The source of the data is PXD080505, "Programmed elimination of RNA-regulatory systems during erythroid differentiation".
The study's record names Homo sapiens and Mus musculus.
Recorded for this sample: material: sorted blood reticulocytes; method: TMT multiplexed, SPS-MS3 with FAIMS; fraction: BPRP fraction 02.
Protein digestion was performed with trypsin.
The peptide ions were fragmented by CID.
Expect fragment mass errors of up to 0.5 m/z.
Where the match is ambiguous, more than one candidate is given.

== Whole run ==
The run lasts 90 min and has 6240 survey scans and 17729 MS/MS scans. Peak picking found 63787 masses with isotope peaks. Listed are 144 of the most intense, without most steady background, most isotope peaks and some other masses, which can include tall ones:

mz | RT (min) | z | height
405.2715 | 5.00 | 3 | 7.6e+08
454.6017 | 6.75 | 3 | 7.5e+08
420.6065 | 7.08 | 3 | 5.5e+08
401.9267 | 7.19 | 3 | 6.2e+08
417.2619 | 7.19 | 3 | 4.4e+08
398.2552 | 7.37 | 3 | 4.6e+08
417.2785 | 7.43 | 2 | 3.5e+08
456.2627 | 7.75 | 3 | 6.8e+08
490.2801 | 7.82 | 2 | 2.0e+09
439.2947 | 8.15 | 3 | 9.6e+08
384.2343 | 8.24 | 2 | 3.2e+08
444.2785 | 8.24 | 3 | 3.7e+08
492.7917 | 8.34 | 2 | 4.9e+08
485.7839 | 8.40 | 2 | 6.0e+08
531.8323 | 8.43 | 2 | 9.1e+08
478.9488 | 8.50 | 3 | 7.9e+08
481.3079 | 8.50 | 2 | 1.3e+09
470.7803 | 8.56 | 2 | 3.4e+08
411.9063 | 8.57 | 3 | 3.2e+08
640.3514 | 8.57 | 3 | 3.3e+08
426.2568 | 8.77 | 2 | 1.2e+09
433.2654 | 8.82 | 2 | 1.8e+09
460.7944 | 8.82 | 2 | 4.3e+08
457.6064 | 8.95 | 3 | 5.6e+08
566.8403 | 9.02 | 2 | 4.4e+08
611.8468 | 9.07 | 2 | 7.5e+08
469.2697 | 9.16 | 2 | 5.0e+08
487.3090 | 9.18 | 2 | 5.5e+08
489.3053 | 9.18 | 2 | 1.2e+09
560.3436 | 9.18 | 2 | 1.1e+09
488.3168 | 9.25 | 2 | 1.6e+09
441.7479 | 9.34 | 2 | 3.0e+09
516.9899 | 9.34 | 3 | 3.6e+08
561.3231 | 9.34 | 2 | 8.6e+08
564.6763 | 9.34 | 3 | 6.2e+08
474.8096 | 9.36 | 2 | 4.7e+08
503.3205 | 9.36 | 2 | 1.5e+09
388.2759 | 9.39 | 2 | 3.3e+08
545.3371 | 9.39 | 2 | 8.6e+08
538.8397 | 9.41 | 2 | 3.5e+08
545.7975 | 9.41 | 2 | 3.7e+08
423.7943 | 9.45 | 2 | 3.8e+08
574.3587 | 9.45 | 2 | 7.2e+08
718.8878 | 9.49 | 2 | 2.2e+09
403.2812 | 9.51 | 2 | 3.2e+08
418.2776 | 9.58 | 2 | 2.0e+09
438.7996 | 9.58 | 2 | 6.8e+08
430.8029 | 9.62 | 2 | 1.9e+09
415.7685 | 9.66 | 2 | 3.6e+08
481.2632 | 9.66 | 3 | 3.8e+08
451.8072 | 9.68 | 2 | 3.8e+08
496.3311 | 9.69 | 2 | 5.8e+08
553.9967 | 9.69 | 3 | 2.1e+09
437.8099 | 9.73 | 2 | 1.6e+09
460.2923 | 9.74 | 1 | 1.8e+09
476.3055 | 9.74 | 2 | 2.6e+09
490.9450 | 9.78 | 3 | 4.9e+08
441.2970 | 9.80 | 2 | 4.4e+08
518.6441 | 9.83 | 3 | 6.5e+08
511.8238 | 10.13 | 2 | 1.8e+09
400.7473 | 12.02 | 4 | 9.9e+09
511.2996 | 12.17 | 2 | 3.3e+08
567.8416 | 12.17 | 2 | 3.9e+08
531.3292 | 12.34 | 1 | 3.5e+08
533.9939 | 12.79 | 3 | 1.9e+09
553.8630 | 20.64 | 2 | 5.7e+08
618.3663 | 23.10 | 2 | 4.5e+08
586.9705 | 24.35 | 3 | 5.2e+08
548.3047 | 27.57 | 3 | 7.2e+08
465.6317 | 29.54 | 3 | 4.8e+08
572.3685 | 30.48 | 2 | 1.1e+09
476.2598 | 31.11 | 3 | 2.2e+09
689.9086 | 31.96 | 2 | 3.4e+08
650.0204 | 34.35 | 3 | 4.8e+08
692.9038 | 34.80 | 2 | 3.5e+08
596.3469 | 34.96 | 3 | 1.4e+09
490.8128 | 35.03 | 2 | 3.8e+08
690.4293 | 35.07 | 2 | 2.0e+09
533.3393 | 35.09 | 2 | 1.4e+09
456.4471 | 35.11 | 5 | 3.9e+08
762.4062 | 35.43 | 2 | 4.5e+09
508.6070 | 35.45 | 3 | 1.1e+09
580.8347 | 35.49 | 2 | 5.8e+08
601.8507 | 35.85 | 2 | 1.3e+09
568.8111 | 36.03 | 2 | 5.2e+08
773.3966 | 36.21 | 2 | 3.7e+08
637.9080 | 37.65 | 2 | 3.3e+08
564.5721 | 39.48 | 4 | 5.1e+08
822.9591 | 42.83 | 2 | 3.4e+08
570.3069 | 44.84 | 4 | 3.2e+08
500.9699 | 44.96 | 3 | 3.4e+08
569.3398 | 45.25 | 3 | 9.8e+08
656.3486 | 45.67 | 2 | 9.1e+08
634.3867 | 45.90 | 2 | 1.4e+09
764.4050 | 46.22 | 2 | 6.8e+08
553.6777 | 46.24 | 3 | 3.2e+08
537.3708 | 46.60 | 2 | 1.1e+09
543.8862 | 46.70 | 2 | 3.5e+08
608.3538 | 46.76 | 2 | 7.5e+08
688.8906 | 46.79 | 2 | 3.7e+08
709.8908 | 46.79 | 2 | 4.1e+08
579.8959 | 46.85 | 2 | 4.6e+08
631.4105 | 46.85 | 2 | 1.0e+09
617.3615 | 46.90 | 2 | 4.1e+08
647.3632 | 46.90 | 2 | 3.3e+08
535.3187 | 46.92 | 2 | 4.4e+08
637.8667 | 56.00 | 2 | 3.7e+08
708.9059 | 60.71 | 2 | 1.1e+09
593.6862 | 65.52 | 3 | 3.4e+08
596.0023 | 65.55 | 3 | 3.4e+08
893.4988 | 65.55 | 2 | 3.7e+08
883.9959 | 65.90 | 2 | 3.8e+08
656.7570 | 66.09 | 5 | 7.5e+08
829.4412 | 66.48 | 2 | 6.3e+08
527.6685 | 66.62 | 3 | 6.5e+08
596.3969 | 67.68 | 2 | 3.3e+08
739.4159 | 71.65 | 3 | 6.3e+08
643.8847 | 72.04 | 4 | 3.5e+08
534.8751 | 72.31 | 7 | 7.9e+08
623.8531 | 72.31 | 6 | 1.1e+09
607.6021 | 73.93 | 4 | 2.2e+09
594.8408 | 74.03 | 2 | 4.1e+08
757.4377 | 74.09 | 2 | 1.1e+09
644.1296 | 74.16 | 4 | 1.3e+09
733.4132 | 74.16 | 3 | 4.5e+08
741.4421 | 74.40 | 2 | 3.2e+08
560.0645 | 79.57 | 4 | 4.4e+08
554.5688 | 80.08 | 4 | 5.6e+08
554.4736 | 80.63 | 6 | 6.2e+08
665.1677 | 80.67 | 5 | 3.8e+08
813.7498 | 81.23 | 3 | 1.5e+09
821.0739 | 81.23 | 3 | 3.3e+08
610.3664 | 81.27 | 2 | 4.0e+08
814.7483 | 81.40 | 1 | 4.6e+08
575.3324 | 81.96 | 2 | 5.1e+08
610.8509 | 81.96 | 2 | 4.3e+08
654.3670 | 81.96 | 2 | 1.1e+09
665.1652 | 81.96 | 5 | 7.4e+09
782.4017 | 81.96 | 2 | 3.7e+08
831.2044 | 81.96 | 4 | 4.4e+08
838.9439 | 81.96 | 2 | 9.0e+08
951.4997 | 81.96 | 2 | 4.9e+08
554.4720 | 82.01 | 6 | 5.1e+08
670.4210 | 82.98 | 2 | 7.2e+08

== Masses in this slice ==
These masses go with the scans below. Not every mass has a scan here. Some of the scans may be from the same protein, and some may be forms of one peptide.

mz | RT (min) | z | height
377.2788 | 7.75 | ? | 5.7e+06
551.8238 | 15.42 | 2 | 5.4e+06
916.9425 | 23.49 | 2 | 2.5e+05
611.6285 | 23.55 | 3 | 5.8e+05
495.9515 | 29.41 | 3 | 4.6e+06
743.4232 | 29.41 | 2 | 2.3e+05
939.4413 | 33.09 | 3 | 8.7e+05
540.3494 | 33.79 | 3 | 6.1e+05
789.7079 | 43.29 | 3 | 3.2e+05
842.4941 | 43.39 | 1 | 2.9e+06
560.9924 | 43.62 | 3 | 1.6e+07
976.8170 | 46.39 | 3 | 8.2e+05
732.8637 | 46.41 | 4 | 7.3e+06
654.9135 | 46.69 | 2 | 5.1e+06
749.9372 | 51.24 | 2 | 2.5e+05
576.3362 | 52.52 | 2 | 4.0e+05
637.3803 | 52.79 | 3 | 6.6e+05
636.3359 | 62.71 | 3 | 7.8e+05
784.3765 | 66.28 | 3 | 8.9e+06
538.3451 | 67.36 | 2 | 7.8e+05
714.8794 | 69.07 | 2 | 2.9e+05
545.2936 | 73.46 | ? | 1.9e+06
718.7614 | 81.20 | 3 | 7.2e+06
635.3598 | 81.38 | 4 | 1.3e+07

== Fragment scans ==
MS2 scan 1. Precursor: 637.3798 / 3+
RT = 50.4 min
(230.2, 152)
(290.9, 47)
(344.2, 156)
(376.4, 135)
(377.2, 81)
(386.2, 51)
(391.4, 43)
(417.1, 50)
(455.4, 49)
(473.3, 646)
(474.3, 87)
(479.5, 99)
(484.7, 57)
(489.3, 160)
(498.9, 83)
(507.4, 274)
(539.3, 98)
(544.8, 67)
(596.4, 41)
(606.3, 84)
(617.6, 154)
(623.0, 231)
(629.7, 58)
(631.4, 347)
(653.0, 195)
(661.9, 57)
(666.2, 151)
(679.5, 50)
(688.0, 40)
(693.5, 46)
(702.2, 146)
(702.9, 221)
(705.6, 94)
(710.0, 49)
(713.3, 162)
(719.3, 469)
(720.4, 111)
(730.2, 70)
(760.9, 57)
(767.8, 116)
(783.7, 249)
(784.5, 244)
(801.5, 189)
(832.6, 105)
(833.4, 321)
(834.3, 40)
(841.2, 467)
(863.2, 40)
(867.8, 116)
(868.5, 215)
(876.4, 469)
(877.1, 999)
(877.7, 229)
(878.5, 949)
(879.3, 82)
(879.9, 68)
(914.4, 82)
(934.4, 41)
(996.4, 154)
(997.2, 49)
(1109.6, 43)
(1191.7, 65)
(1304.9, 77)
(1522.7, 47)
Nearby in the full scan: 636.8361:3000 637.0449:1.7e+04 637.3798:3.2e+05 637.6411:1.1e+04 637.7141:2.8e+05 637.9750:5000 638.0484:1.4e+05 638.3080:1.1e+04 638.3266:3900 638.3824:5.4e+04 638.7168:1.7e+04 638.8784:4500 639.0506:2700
Peak labels: {"376.4": "y1 +K(tmt)", "473.3": "y2 +P", "801.5": "y5 +ATR", "914.4": "y6 +L", "539.3": "y7^2 +Y", "1191.7": "y8 +N", "596.4": "y8^2", "1304.9": "y9 +L", "653.0": "y9^2", "702.9": "y10^2 +V", "783.7": "y11^2 +Y", "344.2": "b1 +(tmt)-N", "507.4": "b2 +Y", "606.3": "b3 +V", "833.4": "b5 +LN", "996.4": "b6 +Y", "498.9": "b6^2", "1109.6": "b7 +L", "767.8": "b11^2", "455.4": "y2-H2O", "713.3": "y4-NH3", "693.5": "y10-H2O^2", "489.3": "b2-H2O", "719.3": "b10^2 or b4", "631.4": "precursor-H2O^3", "474.3": "y2+i", "834.3": "b5+i", "997.2": "b6+i"}
Best hit: (tmt)-NYVLNYLATRPK(tmt), very strong

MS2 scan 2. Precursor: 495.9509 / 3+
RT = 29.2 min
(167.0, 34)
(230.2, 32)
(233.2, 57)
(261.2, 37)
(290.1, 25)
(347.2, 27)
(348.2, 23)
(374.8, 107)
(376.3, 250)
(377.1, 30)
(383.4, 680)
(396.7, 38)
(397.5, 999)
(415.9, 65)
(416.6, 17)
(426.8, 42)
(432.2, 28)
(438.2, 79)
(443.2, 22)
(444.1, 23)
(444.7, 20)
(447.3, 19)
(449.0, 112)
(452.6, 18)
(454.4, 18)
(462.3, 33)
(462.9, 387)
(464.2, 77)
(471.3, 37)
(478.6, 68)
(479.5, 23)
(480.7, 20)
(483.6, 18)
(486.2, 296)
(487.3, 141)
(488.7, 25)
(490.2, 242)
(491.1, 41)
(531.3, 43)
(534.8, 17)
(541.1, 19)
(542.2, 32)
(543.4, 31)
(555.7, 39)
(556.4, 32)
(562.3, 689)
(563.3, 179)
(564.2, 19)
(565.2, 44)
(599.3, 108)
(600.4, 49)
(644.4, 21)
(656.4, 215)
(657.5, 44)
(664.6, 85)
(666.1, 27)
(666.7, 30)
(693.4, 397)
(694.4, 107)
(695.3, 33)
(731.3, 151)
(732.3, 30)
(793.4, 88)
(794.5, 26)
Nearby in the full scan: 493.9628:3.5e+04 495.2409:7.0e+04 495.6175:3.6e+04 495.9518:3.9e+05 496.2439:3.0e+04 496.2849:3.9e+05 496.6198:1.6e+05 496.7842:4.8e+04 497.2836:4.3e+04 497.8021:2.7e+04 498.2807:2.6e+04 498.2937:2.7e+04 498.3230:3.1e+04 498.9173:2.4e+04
Peak labels: {"376.3": "y1 +K(tmt)", "562.3": "y2 +W", "693.4": "y3 +M", "415.9": "y4^2 +H", "471.3": "b2 +(tmt)-QL", "599.3": "b3 +Q", "656.4": "b4 +G", "793.4": "b5 +H", "397.5": "b5^2", "462.9": "b6^2 +M", "490.2": "precursor-H2O^3", "377.1": "y1+i", "563.3": "y2+i", "600.4": "b3+i", "657.5": "b4+i", "694.4": "y3+i", "794.5": "b5+i"}
Best hit: (tmt)-QLQGHMWK(tmt), very strong

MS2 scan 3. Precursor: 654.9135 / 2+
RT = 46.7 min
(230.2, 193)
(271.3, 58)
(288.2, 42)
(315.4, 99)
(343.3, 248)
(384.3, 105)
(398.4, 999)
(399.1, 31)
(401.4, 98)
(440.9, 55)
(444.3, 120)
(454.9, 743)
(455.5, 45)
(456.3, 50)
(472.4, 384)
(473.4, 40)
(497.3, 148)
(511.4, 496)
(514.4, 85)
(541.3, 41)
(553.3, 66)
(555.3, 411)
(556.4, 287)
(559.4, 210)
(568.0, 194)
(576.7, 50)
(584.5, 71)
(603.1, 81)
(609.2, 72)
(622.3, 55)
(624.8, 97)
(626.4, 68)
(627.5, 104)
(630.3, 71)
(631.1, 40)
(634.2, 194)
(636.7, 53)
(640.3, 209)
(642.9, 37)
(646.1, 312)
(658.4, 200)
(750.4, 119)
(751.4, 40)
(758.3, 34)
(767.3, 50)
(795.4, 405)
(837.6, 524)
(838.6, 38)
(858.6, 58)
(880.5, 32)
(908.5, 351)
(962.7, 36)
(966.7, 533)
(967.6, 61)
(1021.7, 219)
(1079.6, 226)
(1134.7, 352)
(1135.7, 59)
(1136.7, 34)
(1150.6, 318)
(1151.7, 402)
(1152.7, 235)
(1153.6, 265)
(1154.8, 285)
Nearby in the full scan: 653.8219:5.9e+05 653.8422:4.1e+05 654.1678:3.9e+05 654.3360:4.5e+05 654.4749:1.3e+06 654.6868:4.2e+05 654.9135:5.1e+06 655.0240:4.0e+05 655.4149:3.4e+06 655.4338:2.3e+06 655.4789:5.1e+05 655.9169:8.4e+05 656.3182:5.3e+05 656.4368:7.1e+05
Peak labels: {"288.2": "y2 +LR", "401.4": "y3 +I", "514.4": "y4 +I", "750.4": "y6 +VH", "837.6": "y7 +S", "966.7": "y8 +E", "343.3": "b1 +(tmt)-L", "472.4": "b2 +E", "559.4": "b3 +S", "658.4": "b4 +V", "795.4": "b5 +H", "398.4": "b5^2", "908.5": "b6 +I", "454.9": "b6^2", "1021.7": "b7 +I", "511.4": "b7^2", "1134.7": "b8 +L", "568.0": "b8^2", "271.3": "y2-NH3", "384.3": "y3-NH3", "497.3": "y4-NH3", "541.3": "b3-H2O", "640.3": "b4-H2O", "315.4": "a1", "444.3": "a2", "880.5": "a6", "646.1": "precursor-H2O^2", "473.4": "b2+i", "751.4": "y6+i", "838.6": "y7+i", "967.6": "y8+i", "1135.7": "b8+i"}
Best hit: (tmt)-LESVHIILR, very strong

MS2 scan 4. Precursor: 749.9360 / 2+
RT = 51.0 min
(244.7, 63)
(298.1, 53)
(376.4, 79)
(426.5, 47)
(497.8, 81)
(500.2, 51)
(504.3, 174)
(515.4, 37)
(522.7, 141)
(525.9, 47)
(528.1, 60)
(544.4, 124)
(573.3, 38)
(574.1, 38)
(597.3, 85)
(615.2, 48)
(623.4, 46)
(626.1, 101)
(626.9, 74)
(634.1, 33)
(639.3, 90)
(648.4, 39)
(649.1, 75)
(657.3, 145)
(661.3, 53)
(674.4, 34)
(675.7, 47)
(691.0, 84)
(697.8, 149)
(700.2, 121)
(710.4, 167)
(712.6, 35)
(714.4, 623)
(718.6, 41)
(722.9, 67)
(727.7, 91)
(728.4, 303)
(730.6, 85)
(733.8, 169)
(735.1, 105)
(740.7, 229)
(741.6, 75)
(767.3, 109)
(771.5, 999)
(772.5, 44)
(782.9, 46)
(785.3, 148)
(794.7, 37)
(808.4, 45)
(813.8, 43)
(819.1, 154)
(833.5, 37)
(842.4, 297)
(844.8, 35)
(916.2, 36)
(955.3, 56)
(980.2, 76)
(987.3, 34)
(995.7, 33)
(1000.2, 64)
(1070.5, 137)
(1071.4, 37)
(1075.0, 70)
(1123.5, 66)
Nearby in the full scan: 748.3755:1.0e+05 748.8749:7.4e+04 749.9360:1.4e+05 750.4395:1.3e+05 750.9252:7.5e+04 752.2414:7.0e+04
Peak labels: {"504.3": "y2 +QK(tmt)", "714.4": "y4 +PL", "771.5": "y5 +G", "842.4": "y6 +A", "1070.5": "y8 +DL", "544.4": "b5", "657.3": "b6 +L", "728.4": "b7 +A", "785.3": "b8 +G", "995.7": "b10 +PL", "1123.5": "b11 +Q", "298.1": "b3-H2O", "639.3": "b6-H2O", "710.4": "b7-H2O", "772.5": "y5+i", "1071.4": "y8+i"}
Best hit: LSDIDLAGPLQK(tmt), very strong

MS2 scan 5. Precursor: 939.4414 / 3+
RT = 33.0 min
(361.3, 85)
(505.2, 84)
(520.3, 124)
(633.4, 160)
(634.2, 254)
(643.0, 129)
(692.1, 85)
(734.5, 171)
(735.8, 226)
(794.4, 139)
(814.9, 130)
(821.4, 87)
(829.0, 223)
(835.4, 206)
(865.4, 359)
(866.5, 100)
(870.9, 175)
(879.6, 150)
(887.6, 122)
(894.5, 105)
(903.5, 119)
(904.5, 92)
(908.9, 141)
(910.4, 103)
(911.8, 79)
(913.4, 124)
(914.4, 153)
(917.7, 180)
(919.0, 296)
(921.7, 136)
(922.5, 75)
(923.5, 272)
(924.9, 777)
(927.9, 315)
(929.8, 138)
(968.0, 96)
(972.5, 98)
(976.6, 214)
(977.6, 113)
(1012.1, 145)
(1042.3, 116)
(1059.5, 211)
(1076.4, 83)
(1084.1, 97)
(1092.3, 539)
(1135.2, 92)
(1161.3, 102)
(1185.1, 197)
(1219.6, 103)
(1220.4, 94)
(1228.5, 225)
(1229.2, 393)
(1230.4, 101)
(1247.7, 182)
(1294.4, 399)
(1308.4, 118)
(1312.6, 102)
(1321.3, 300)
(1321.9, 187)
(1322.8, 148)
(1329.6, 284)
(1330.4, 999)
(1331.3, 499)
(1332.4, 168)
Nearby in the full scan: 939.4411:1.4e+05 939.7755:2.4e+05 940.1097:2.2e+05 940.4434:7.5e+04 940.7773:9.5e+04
Peak labels: none made
Best hit: unknown

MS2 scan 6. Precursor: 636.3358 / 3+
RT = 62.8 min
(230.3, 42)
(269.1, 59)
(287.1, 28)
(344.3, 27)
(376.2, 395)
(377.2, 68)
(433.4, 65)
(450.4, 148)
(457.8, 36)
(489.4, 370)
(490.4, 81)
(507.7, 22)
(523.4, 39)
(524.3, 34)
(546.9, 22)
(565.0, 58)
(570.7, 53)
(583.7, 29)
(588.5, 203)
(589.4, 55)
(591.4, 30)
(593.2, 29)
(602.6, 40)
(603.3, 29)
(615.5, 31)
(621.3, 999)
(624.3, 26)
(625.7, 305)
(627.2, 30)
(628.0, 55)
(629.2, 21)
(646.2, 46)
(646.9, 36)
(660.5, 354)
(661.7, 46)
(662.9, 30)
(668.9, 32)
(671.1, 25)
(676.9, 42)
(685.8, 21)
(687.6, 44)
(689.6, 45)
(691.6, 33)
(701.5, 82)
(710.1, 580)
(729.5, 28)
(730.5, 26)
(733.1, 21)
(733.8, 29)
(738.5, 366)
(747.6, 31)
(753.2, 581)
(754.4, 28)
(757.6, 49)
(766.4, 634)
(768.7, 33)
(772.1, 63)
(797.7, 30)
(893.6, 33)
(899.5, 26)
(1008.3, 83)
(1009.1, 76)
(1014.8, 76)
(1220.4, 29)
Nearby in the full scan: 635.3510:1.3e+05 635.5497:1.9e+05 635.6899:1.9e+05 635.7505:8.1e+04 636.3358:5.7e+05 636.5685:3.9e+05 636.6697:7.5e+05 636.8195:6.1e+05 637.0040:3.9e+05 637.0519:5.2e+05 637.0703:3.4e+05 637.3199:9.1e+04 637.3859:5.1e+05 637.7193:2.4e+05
Peak labels: {"376.2": "y1 +K(tmt)", "489.4": "y2 +L", "588.5": "y3 +V", "687.6": "y4 +V", "899.5": "y6 +PD", "450.4": "y6^2", "1014.8": "y7 +D", "893.6": "b7", "1008.3": "b8 +D", "1220.4": "b10 +PD", "660.5": "b11^2 +V", "710.1": "b12^2 +V", "766.4": "b13^2 +L", "377.2": "y1+i", "490.4": "y2+i"}
Best hit: HFTVMNYDPDVVLK(tmt), very strong

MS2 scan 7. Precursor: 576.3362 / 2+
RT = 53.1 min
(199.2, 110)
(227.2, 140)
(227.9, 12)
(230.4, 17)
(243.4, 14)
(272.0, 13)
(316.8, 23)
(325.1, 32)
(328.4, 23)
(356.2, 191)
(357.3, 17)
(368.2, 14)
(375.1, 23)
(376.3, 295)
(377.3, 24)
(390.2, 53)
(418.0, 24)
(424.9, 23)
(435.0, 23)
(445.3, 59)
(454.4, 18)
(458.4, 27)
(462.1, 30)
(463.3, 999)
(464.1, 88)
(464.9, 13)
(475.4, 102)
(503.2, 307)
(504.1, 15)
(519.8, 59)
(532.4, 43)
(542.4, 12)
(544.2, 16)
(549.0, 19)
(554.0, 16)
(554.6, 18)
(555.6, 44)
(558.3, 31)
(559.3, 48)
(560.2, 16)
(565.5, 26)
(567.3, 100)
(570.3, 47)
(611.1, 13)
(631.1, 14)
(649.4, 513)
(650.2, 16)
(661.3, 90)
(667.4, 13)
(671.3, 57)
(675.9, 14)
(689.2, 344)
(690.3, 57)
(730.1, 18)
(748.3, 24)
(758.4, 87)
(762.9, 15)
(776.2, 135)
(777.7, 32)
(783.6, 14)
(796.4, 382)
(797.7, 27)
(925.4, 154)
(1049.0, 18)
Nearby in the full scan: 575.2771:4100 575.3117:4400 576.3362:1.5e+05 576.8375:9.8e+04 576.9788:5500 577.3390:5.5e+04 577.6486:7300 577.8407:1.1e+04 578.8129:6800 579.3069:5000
Peak labels: {"376.3": "y1 +K(tmt)", "463.3": "y2 +S", "649.4": "y3 +W", "796.4": "y4 +F", "925.4": "y5 +E", "519.8": "y6^2 +L", "227.2": "b2 +IL", "356.2": "b3 +E", "503.2": "b4 +F", "689.2": "b5 +W", "776.2": "b6 +S", "445.3": "y2-H2O", "671.3": "b5-H2O", "758.4": "b6-H2O", "199.2": "a2", "475.4": "a4", "567.3": "precursor-H2O^2", "357.3": "b3+i", "377.3": "y1+i", "504.1": "b4+i", "690.3": "b5+i"}
Best hit: ILEFWSK(tmt), very strong

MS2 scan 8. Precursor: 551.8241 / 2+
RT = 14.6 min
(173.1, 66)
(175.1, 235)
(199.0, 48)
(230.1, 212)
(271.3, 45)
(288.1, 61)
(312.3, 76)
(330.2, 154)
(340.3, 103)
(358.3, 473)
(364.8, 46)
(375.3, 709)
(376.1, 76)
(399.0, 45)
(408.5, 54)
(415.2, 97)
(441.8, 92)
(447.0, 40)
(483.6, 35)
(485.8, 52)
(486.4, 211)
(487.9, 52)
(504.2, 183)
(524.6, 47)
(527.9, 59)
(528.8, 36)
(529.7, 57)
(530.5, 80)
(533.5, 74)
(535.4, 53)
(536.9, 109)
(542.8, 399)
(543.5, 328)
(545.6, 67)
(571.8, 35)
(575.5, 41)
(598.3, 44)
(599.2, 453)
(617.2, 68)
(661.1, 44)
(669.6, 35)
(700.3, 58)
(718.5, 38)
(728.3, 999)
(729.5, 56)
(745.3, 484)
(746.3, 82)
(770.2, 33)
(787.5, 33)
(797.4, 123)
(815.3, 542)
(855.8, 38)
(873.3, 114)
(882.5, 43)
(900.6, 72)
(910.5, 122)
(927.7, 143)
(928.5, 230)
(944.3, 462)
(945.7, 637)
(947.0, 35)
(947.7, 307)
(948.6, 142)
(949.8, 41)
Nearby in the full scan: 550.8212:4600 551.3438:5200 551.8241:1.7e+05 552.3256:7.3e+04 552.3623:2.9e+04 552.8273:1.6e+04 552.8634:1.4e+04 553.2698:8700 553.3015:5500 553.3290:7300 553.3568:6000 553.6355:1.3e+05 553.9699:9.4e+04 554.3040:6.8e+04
Peak labels: {"175.1": "y1 +R", "288.1": "y2 +L", "375.3": "y3 +S", "504.2": "y4 +E", "745.3": "y7 +GAL", "358.3": "b1 +(tmt)-Q", "415.2": "b2 +G", "486.4": "b3 +A", "599.2": "b4 +L", "728.3": "b5 +E", "815.3": "b6 +S", "928.5": "b7 +L", "797.4": "b6-H2O", "910.5": "b7-H2O", "330.2": "a1", "700.3": "a5", "542.8": "precursor-H2O^2", "729.5": "b5+i", "746.3": "y7+i"}
Best hit: (tmt)-QGALESLR, very strong

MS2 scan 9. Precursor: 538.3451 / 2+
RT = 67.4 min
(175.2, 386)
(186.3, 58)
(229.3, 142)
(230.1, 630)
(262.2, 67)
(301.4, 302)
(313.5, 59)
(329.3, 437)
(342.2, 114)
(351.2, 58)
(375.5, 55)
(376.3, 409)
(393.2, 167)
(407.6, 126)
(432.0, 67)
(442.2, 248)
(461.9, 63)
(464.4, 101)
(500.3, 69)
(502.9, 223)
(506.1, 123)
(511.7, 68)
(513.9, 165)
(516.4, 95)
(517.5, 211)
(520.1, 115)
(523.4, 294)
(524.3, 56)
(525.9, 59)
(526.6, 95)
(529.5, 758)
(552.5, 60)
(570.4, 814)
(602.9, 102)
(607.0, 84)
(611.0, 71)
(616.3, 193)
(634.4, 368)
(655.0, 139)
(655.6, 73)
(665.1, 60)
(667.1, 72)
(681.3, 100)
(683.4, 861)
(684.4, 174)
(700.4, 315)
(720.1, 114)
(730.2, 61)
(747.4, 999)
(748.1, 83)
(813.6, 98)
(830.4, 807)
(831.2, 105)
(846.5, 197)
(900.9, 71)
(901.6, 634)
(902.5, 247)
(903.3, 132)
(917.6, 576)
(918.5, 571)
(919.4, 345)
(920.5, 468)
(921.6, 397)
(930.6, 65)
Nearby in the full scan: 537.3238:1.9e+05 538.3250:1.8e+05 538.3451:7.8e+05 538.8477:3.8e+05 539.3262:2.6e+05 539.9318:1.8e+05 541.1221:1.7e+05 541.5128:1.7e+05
Peak labels: {"175.2": "y1 +R", "393.2": "y3 +FA", "634.4": "y5 +QL", "747.4": "y6 +L", "329.3": "b1 +(tmt)-V", "570.4": "b3 +LQ", "683.4": "b4 +L", "830.4": "b5 +F", "901.6": "b6 +A", "616.3": "y5-H2O", "552.5": "b3-H2O", "813.6": "b5-NH3", "301.4": "a1", "529.5": "precursor-H2O^2", "684.4": "b4+i", "902.5": "b6+i"}
Best hit: (tmt)-VLQLFAR, very strong

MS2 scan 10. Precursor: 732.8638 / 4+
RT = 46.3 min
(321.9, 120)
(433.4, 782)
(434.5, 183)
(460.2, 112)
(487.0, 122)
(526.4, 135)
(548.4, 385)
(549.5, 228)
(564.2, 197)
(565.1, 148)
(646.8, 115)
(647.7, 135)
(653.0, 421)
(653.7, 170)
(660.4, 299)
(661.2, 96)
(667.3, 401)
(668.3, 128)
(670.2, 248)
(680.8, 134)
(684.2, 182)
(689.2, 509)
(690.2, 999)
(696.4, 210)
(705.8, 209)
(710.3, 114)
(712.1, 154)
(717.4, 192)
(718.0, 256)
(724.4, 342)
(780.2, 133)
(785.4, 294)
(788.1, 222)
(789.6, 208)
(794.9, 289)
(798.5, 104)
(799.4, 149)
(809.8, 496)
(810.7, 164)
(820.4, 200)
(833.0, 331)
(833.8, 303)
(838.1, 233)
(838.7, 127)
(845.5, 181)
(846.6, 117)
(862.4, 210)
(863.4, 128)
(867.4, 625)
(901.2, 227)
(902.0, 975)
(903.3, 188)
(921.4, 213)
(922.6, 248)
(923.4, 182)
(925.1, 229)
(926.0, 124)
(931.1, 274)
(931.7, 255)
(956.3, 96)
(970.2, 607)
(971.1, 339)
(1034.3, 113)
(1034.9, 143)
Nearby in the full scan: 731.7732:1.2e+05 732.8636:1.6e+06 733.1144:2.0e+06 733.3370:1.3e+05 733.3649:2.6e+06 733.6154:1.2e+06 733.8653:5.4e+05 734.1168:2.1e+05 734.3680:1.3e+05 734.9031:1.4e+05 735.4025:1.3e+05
Peak labels: {"433.4": "y2 +GK(tmt)", "548.4": "y3 +D", "862.4": "y5 +QW", "798.5": "y12^2", "867.4": "y13^2 +D(na)", "931.1": "y14^2 +Q", "460.2": "b2 +(tmt)-TE", "660.4": "b4 +TV", "820.4": "b5 +C(cam)", "921.4": "b6 +T", "788.1": "b12^2", "970.2": "b15^2 +VQH", "1034.3": "b16^2 +Q", "717.4": "y4-NH3", "845.5": "y5-NH3", "434.5": "y2+i", "661.2": "b4+i", "846.6": "y5-NH3+i", "863.4": "y5+i"}
Best hit: (tmt)-TETVC(cam)TFQDGALVQHQQWDGK(tmt) plus a sodium ion in place of a proton (+21.982 Da), site not determined, strong

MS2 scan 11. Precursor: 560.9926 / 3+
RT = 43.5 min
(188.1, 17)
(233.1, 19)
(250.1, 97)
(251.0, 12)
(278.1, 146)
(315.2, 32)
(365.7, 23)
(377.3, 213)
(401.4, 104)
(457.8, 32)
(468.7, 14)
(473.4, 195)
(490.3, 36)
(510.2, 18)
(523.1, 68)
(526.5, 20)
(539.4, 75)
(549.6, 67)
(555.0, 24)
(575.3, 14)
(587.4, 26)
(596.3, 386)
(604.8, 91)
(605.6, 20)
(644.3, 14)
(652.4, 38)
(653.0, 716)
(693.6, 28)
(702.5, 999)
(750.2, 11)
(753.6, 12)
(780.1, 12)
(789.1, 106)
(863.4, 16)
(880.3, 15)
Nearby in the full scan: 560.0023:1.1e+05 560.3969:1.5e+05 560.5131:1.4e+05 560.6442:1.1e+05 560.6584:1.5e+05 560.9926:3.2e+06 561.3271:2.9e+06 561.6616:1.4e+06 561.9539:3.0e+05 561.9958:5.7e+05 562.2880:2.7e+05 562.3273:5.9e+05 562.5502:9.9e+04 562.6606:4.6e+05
Against scan 1, the neutral mass is about 229.16 Da lighter. Shared peaks include that scan's y2, y7^2, y8^2, y9^2 and y10^2. Moved by the same mass: that scan's b2 to 278.1, b3 to 377.3.
Peak labels: {"473.4": "y2 +PK(tmt)", "315.2": "y3^2 +R", "365.7": "y4^2 +T", "401.4": "y5^2 +A", "457.8": "y6^2 +L", "539.4": "y7^2 +Y", "596.3": "y8^2 +N", "653.0": "y9^2 +L", "702.5": "y10^2 +V", "523.1": "y11^3 +Y", "278.1": "b2 +NY", "377.3": "b3 +V", "490.3": "b4 +L", "604.8": "b10^2", "693.6": "y10-H2O^2", "250.1": "a2", "555.0": "precursor-H2O^3"}
Best hit: NYVLNYLATRPK(tmt), very strong

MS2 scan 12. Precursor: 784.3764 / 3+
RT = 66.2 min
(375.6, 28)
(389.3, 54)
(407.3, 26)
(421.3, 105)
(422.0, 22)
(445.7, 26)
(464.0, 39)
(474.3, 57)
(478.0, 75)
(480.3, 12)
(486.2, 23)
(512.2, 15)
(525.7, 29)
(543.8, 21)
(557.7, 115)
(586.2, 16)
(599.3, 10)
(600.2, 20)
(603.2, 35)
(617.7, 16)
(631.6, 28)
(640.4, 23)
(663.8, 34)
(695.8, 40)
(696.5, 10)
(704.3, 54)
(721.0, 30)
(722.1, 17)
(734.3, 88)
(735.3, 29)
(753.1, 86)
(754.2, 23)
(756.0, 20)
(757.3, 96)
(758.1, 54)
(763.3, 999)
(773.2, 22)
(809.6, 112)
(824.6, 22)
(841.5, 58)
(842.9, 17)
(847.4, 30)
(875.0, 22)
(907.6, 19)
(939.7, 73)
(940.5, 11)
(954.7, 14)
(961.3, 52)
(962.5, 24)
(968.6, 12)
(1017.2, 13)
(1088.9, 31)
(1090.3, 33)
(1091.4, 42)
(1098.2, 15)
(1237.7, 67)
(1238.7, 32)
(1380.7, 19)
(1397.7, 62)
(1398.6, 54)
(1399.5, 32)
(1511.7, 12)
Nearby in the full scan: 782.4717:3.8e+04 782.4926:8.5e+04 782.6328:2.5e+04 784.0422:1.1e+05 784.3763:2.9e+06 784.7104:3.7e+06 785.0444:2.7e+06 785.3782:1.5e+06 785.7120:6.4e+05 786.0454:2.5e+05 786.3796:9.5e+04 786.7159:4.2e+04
Peak labels: {"474.3": "y4", "603.2": "y5 +E", "734.3": "y6 +M", "847.4": "y7 +L", "961.3": "y8 +N", "1090.3": "y9 +E", "1237.7": "y10 +F", "1397.7": "y11 +C(cam)", "824.6": "y13^2 +HL", "486.2": "b2 +(tmt)-QQ", "704.3": "b4 +AM(ox)", "841.5": "b5 +H", "421.3": "b5^2", "478.0": "b6^2 +L", "557.7": "b7^2 +C(cam)", "631.6": "b8^2 +F", "695.8": "b9^2 +E", "753.1": "b10^2 +N", "809.6": "b11^2 +L", "875.0": "b12^2 +M", "939.7": "b13^2 +E", "1088.9": "b16^2 +GIE", "735.3": "y6+i", "962.5": "y8+i", "1238.7": "y10+i", "1398.6": "y11+i"}
Best hit: (tmt)-QQAM(ox)HLC(cam)FENLMEGIER, very strong

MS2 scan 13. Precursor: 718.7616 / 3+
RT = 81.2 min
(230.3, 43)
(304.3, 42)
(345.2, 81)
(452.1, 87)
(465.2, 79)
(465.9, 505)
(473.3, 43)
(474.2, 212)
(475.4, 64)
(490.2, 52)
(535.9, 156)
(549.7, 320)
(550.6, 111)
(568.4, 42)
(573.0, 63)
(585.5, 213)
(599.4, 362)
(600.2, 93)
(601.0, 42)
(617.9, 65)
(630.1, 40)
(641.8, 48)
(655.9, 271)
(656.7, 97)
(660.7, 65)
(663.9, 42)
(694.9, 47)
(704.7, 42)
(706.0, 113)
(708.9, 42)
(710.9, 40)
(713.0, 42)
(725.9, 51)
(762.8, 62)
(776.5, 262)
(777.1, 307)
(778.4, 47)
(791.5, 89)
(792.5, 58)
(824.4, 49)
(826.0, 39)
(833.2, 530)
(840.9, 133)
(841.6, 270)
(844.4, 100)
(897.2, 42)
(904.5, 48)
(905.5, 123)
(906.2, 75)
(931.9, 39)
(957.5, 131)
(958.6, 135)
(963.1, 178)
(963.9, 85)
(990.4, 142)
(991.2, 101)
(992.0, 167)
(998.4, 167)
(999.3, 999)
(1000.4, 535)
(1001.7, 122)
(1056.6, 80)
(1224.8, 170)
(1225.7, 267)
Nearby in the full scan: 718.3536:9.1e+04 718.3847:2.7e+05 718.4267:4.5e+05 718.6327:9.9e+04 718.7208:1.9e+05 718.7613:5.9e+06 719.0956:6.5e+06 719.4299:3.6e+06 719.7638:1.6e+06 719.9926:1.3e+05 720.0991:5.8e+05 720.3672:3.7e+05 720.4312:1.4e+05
Peak labels: {"304.3": "y2 +ER", "490.2": "y3 +W", "844.4": "y6 +QLL", "957.5": "y7 +I", "1056.6": "y8 +V", "1224.8": "y10 +PA", "791.5": "y11^2 +K(tmt)", "840.9": "y12^2 +V", "905.5": "y13^2 +E", "345.2": "b1 +(tmt)-D", "474.2": "b2 +E", "465.9": "b4^2 +VK(tmt)", "549.7": "b6^2 +PA", "599.4": "b7^2 +V", "655.9": "b8^2 +I", "776.5": "b10^2 +QL", "833.2": "b11^2 +L", "990.4": "b13^2 +WE", "710.9": "b9-H2O^2", "713.0": "precursor-H2O^3"}
Best hit: (tmt)-DEVK(tmt)PAVIQLLWER, very strong

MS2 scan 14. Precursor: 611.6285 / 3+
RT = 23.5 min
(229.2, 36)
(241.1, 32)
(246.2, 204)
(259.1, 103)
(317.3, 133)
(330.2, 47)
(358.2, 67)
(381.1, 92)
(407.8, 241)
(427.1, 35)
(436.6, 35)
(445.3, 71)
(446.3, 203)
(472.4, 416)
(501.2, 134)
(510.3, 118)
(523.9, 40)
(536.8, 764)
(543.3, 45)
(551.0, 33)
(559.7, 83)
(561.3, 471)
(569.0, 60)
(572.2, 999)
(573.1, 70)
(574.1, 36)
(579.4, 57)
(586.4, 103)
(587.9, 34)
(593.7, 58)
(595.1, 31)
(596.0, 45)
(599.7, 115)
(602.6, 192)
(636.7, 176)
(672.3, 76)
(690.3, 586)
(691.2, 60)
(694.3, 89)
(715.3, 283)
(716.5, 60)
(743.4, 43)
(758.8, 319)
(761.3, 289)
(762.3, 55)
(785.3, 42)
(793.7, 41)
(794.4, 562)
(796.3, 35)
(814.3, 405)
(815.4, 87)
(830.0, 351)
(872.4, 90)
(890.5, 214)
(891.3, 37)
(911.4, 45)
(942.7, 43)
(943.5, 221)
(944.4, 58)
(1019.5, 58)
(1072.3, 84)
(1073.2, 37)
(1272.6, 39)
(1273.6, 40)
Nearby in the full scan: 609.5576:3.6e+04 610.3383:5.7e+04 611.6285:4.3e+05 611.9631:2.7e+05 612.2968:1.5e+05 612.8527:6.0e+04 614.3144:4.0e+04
Peak labels: {"246.2": "y2 +AR", "317.3": "y3 +A", "446.3": "y4 +E", "561.3": "y5 +D", "690.3": "y6 +E", "761.3": "y7 +A", "381.1": "y7^2", "890.5": "y8 +E", "1019.5": "y9 +E", "510.3": "y9^2", "559.7": "y10^2 +V", "358.2": "b1 +(tmt)-Q", "586.4": "b3 +VE", "715.3": "b4 +E", "814.3": "b5 +V", "407.8": "b5^2", "943.5": "b6 +E", "472.4": "b6^2", "536.8": "b7^2 +E", "572.2": "b8^2 +A", "1272.6": "b9 +E", "636.7": "b9^2", "694.3": "b10^2 +D", "758.8": "b11^2 +E", "794.4": "b12^2 +A", "830.0": "b13^2 +A", "543.3": "y5-H2O", "672.3": "y6-H2O", "872.4": "y8-H2O", "501.2": "y9-H2O^2", "785.3": "b12-H2O^2", "330.2": "a1", "691.2": "y6+i", "716.5": "b4+i", "762.3": "y7+i", "815.4": "b5+i", "891.3": "y8+i", "944.4": "b6+i"}
Best hit: (tmt)-QVEEVEEAEDEAAR, very strong

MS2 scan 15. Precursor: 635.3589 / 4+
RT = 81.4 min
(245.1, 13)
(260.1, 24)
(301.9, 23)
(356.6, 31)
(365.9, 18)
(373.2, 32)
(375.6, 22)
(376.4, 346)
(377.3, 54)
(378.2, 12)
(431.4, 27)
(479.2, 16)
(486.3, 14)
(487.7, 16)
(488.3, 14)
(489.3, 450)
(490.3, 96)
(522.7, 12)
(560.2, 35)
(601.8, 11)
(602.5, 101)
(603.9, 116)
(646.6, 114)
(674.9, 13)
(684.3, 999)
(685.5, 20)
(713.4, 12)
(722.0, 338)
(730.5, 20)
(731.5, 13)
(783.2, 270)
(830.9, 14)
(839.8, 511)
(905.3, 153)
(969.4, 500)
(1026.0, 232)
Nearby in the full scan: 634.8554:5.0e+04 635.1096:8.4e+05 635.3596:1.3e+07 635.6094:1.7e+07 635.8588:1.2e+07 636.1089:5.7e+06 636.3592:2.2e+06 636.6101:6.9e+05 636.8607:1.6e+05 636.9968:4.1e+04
Peak labels: {"376.4": "y1 +K(tmt)", "489.3": "y2 +L", "602.5": "y3 +L", "301.9": "y3^2", "730.5": "y4 +Q", "431.4": "y5^2 +M", "684.3": "b4", "783.2": "b12^2", "839.8": "b13^2 +L", "905.3": "b14^2 +M", "969.4": "b15^2 +Q", "1026.0": "b16^2 +L", "377.3": "y1+i", "490.3": "y2+i"}
Best hit: (tmt)-NLNLNDESQHGLLMQLLK(tmt), strong

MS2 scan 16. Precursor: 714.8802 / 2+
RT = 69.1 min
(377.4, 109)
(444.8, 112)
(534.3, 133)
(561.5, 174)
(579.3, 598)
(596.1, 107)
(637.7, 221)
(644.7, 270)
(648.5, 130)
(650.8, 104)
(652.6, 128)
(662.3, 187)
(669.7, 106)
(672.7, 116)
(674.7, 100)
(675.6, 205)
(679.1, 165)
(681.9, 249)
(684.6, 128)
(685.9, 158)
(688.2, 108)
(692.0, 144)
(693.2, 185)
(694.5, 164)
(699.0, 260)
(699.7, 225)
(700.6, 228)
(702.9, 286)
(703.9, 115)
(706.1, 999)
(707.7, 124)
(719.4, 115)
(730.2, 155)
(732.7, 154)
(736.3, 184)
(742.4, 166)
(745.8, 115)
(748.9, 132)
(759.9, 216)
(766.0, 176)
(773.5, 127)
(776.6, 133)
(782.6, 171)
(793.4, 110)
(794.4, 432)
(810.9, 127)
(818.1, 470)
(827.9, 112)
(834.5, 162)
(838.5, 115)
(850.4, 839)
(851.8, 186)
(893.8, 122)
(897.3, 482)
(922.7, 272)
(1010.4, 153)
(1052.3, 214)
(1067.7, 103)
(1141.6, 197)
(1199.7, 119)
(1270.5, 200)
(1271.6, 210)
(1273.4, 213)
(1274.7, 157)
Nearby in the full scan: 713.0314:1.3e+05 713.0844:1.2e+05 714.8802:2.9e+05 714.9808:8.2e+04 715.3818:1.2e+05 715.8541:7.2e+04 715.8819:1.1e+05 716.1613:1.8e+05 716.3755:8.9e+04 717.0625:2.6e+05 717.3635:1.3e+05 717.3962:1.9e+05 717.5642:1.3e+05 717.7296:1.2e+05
Peak labels: {"736.3": "y6", "850.4": "y7 +N", "1052.3": "y9 +SD", "579.3": "b3 +(tmt)-FSD", "693.2": "b4 +N", "897.3": "b6 +GF", "1010.4": "b7 +L", "1141.6": "b8 +M", "706.1": "precursor-H2O^2"}
Best hit: (tmt)-FSDNGFLMIR, very strong

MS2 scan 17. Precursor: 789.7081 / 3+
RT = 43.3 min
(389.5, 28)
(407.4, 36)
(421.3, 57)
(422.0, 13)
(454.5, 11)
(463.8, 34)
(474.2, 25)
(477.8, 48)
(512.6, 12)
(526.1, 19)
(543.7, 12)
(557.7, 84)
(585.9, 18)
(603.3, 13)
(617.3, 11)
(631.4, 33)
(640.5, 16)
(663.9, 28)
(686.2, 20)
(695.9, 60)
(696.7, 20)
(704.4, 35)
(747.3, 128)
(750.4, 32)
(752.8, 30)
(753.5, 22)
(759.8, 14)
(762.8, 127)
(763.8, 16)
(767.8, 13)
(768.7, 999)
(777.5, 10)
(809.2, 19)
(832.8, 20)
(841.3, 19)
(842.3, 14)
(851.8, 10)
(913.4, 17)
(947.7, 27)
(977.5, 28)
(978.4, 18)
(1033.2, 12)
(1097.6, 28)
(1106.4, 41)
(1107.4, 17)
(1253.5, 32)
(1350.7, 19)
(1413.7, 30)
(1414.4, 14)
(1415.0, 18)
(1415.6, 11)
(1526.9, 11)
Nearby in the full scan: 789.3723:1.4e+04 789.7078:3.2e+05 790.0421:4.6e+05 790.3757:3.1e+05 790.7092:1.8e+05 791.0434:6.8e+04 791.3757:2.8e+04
Against scan 12, the neutral mass is about 16.00 Da heavier. Shared peaks include scan 12's b4, b5^2, b6^2, b7^2, b8^2, b9^2, b10^2 and y4. Moved by the same mass, divided by the ion's charge: scan 12's b13^2 to 947.7, y6 to 750.4, y8 to 977.5, y9 to 1106.4, y10 to 1253.5.
Peak labels: {"474.2": "y4", "750.4": "y6 +M(ox)E", "977.5": "y8 +NL", "1106.4": "y9 +E", "1253.5": "y10 +F", "1413.7": "y11 +C(cam)", "832.8": "y13^2 +HL", "704.4": "b4", "421.3": "b5^2 +H", "477.8": "b6^2 +L", "557.7": "b7^2 +C(cam)", "631.4": "b8^2 +F", "695.9": "b9^2 +E", "752.8": "b10^2 +N", "947.7": "b13^2 +LM(ox)E", "978.4": "y8+i", "1107.4": "y9+i"}
Best hit: (tmt)-QQAM(ox)HLC(cam)FENLM(ox)EGIER, very strong

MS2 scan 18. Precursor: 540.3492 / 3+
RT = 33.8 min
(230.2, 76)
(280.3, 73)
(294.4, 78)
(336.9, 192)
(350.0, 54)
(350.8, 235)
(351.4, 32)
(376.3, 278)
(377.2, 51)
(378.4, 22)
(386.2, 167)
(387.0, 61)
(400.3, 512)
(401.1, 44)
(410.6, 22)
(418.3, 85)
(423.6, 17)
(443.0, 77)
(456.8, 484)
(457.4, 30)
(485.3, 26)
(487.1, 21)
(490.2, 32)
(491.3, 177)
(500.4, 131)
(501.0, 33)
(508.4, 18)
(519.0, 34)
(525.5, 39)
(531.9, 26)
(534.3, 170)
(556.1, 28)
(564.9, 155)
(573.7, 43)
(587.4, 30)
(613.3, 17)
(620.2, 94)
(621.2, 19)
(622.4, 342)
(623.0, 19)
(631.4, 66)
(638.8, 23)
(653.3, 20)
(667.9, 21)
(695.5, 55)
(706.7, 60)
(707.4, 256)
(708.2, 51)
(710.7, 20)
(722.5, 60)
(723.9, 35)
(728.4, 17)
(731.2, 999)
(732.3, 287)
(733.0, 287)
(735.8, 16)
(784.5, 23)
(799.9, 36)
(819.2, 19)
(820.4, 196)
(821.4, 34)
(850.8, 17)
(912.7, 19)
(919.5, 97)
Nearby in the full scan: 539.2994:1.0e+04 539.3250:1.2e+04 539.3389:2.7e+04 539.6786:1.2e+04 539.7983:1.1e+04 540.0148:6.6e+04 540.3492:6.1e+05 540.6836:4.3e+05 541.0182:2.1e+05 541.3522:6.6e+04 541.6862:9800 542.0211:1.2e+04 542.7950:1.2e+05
Peak labels: {"376.3": "y1 +K(tmt)", "491.3": "y2 +D", "620.2": "y3 +E", "707.4": "y4 +S", "820.4": "y5 +L", "919.5": "y6 +V", "587.4": "b1 +(tmt)-K(tmt)", "350.8": "b2^2 +I", "400.3": "b3^2 +V", "912.7": "b4 +L", "456.8": "b4^2", "500.4": "b5^2 +S", "564.9": "b6^2 +E", "622.4": "b7^2 +D", "534.3": "precursor-H2O^3", "377.2": "y1+i", "621.2": "y3+i", "708.2": "y4+i", "821.4": "y5+i"}
Best hit: (tmt)-K(tmt)IVLSEDK(tmt), very strong

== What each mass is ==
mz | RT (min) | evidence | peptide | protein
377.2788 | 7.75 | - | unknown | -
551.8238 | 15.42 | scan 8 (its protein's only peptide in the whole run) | (tmt)-QGALESLR | Ifrd2 (rests on one peptide)
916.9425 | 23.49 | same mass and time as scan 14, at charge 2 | (tmt)-QVEEVEEAEDEAAR | Ttll12
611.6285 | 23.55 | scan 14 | (tmt)-QVEEVEEAEDEAAR | Ttll12
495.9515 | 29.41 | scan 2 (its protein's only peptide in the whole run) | (tmt)-QLQGHMWK(tmt) | Enoph1 (rests on one peptide)
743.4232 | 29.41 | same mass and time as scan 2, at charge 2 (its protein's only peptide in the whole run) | (tmt)-QLQGHMWK(tmt) | Enoph1 (rests on one peptide)
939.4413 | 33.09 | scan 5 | unknown | -
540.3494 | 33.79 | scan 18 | (tmt)-K(tmt)IVLSEDK(tmt) | Manba
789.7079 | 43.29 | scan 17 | (tmt)-QQAM(ox)HLC(cam)FENLM(ox)EGIER | Xpo7
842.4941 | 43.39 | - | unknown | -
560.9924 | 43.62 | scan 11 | NYVLNYLATRPK(tmt) | Xpo7
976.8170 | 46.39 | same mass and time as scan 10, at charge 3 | (tmt)-TETVC(cam)TFQDGALVQHQQWDGK(tmt) + a sodium ion in place of a proton (+21.982 Da) (site open) | Fabp5
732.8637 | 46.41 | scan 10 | (tmt)-TETVC(cam)TFQDGALVQHQQWDGK(tmt) and a sodium ion in place of a proton (+21.982 Da), position not fixed by the fragments | Fabp5
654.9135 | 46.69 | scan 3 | (tmt)-LESVHIILR | Xpo7
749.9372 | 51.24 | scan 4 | LSDIDLAGPLQK(tmt) | Ncapd2
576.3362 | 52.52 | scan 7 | ILEFWSK(tmt) | Iars1
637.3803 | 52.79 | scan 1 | (tmt)-NYVLNYLATRPK(tmt) | Xpo7
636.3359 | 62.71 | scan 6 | HFTVMNYDPDVVLK(tmt) | Ttll12
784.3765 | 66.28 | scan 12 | (tmt)-QQAM(ox)HLC(cam)FENLMEGIER | Xpo7
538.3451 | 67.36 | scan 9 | (tmt)-VLQLFAR | Ncapd2
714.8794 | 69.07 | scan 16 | (tmt)-FSDNGFLMIR | Manba
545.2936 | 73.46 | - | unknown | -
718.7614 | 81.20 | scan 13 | (tmt)-DEVK(tmt)PAVIQLLWER | Ncapd2
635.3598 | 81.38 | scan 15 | (tmt)-NLNLNDESQHGLLMQLLK(tmt) | Xpo7

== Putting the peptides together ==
- Scans 1, 3, 11, 12, 15 and 17: 4 peptides of Exportin-7 (Xpo7, Q9EPK7). These scans cover residues 88-99, 204-221, 418-426 and 1032-1048 of its 1087 residues.
- Scans 4, 9 and 13: 3 peptides of Condensin complex subunit 1 (Ncapd2, Q8K2Z4). These scans cover residues 384-390, 441-452 and 736-749 of its 1392 residues.
- Scans 6 and 14: 2 peptides of Tubulin--tyrosine ligase-like protein 12 (Ttll12, Q3UDE2). These scans cover residues 66-79 and 506-519 of its 639 residues.
- Scans 16 and 18: 2 peptides of Beta-mannosidase (Manba, Q8K2I4). These scans cover residues 491-498 and 839-848 of its 879 residues.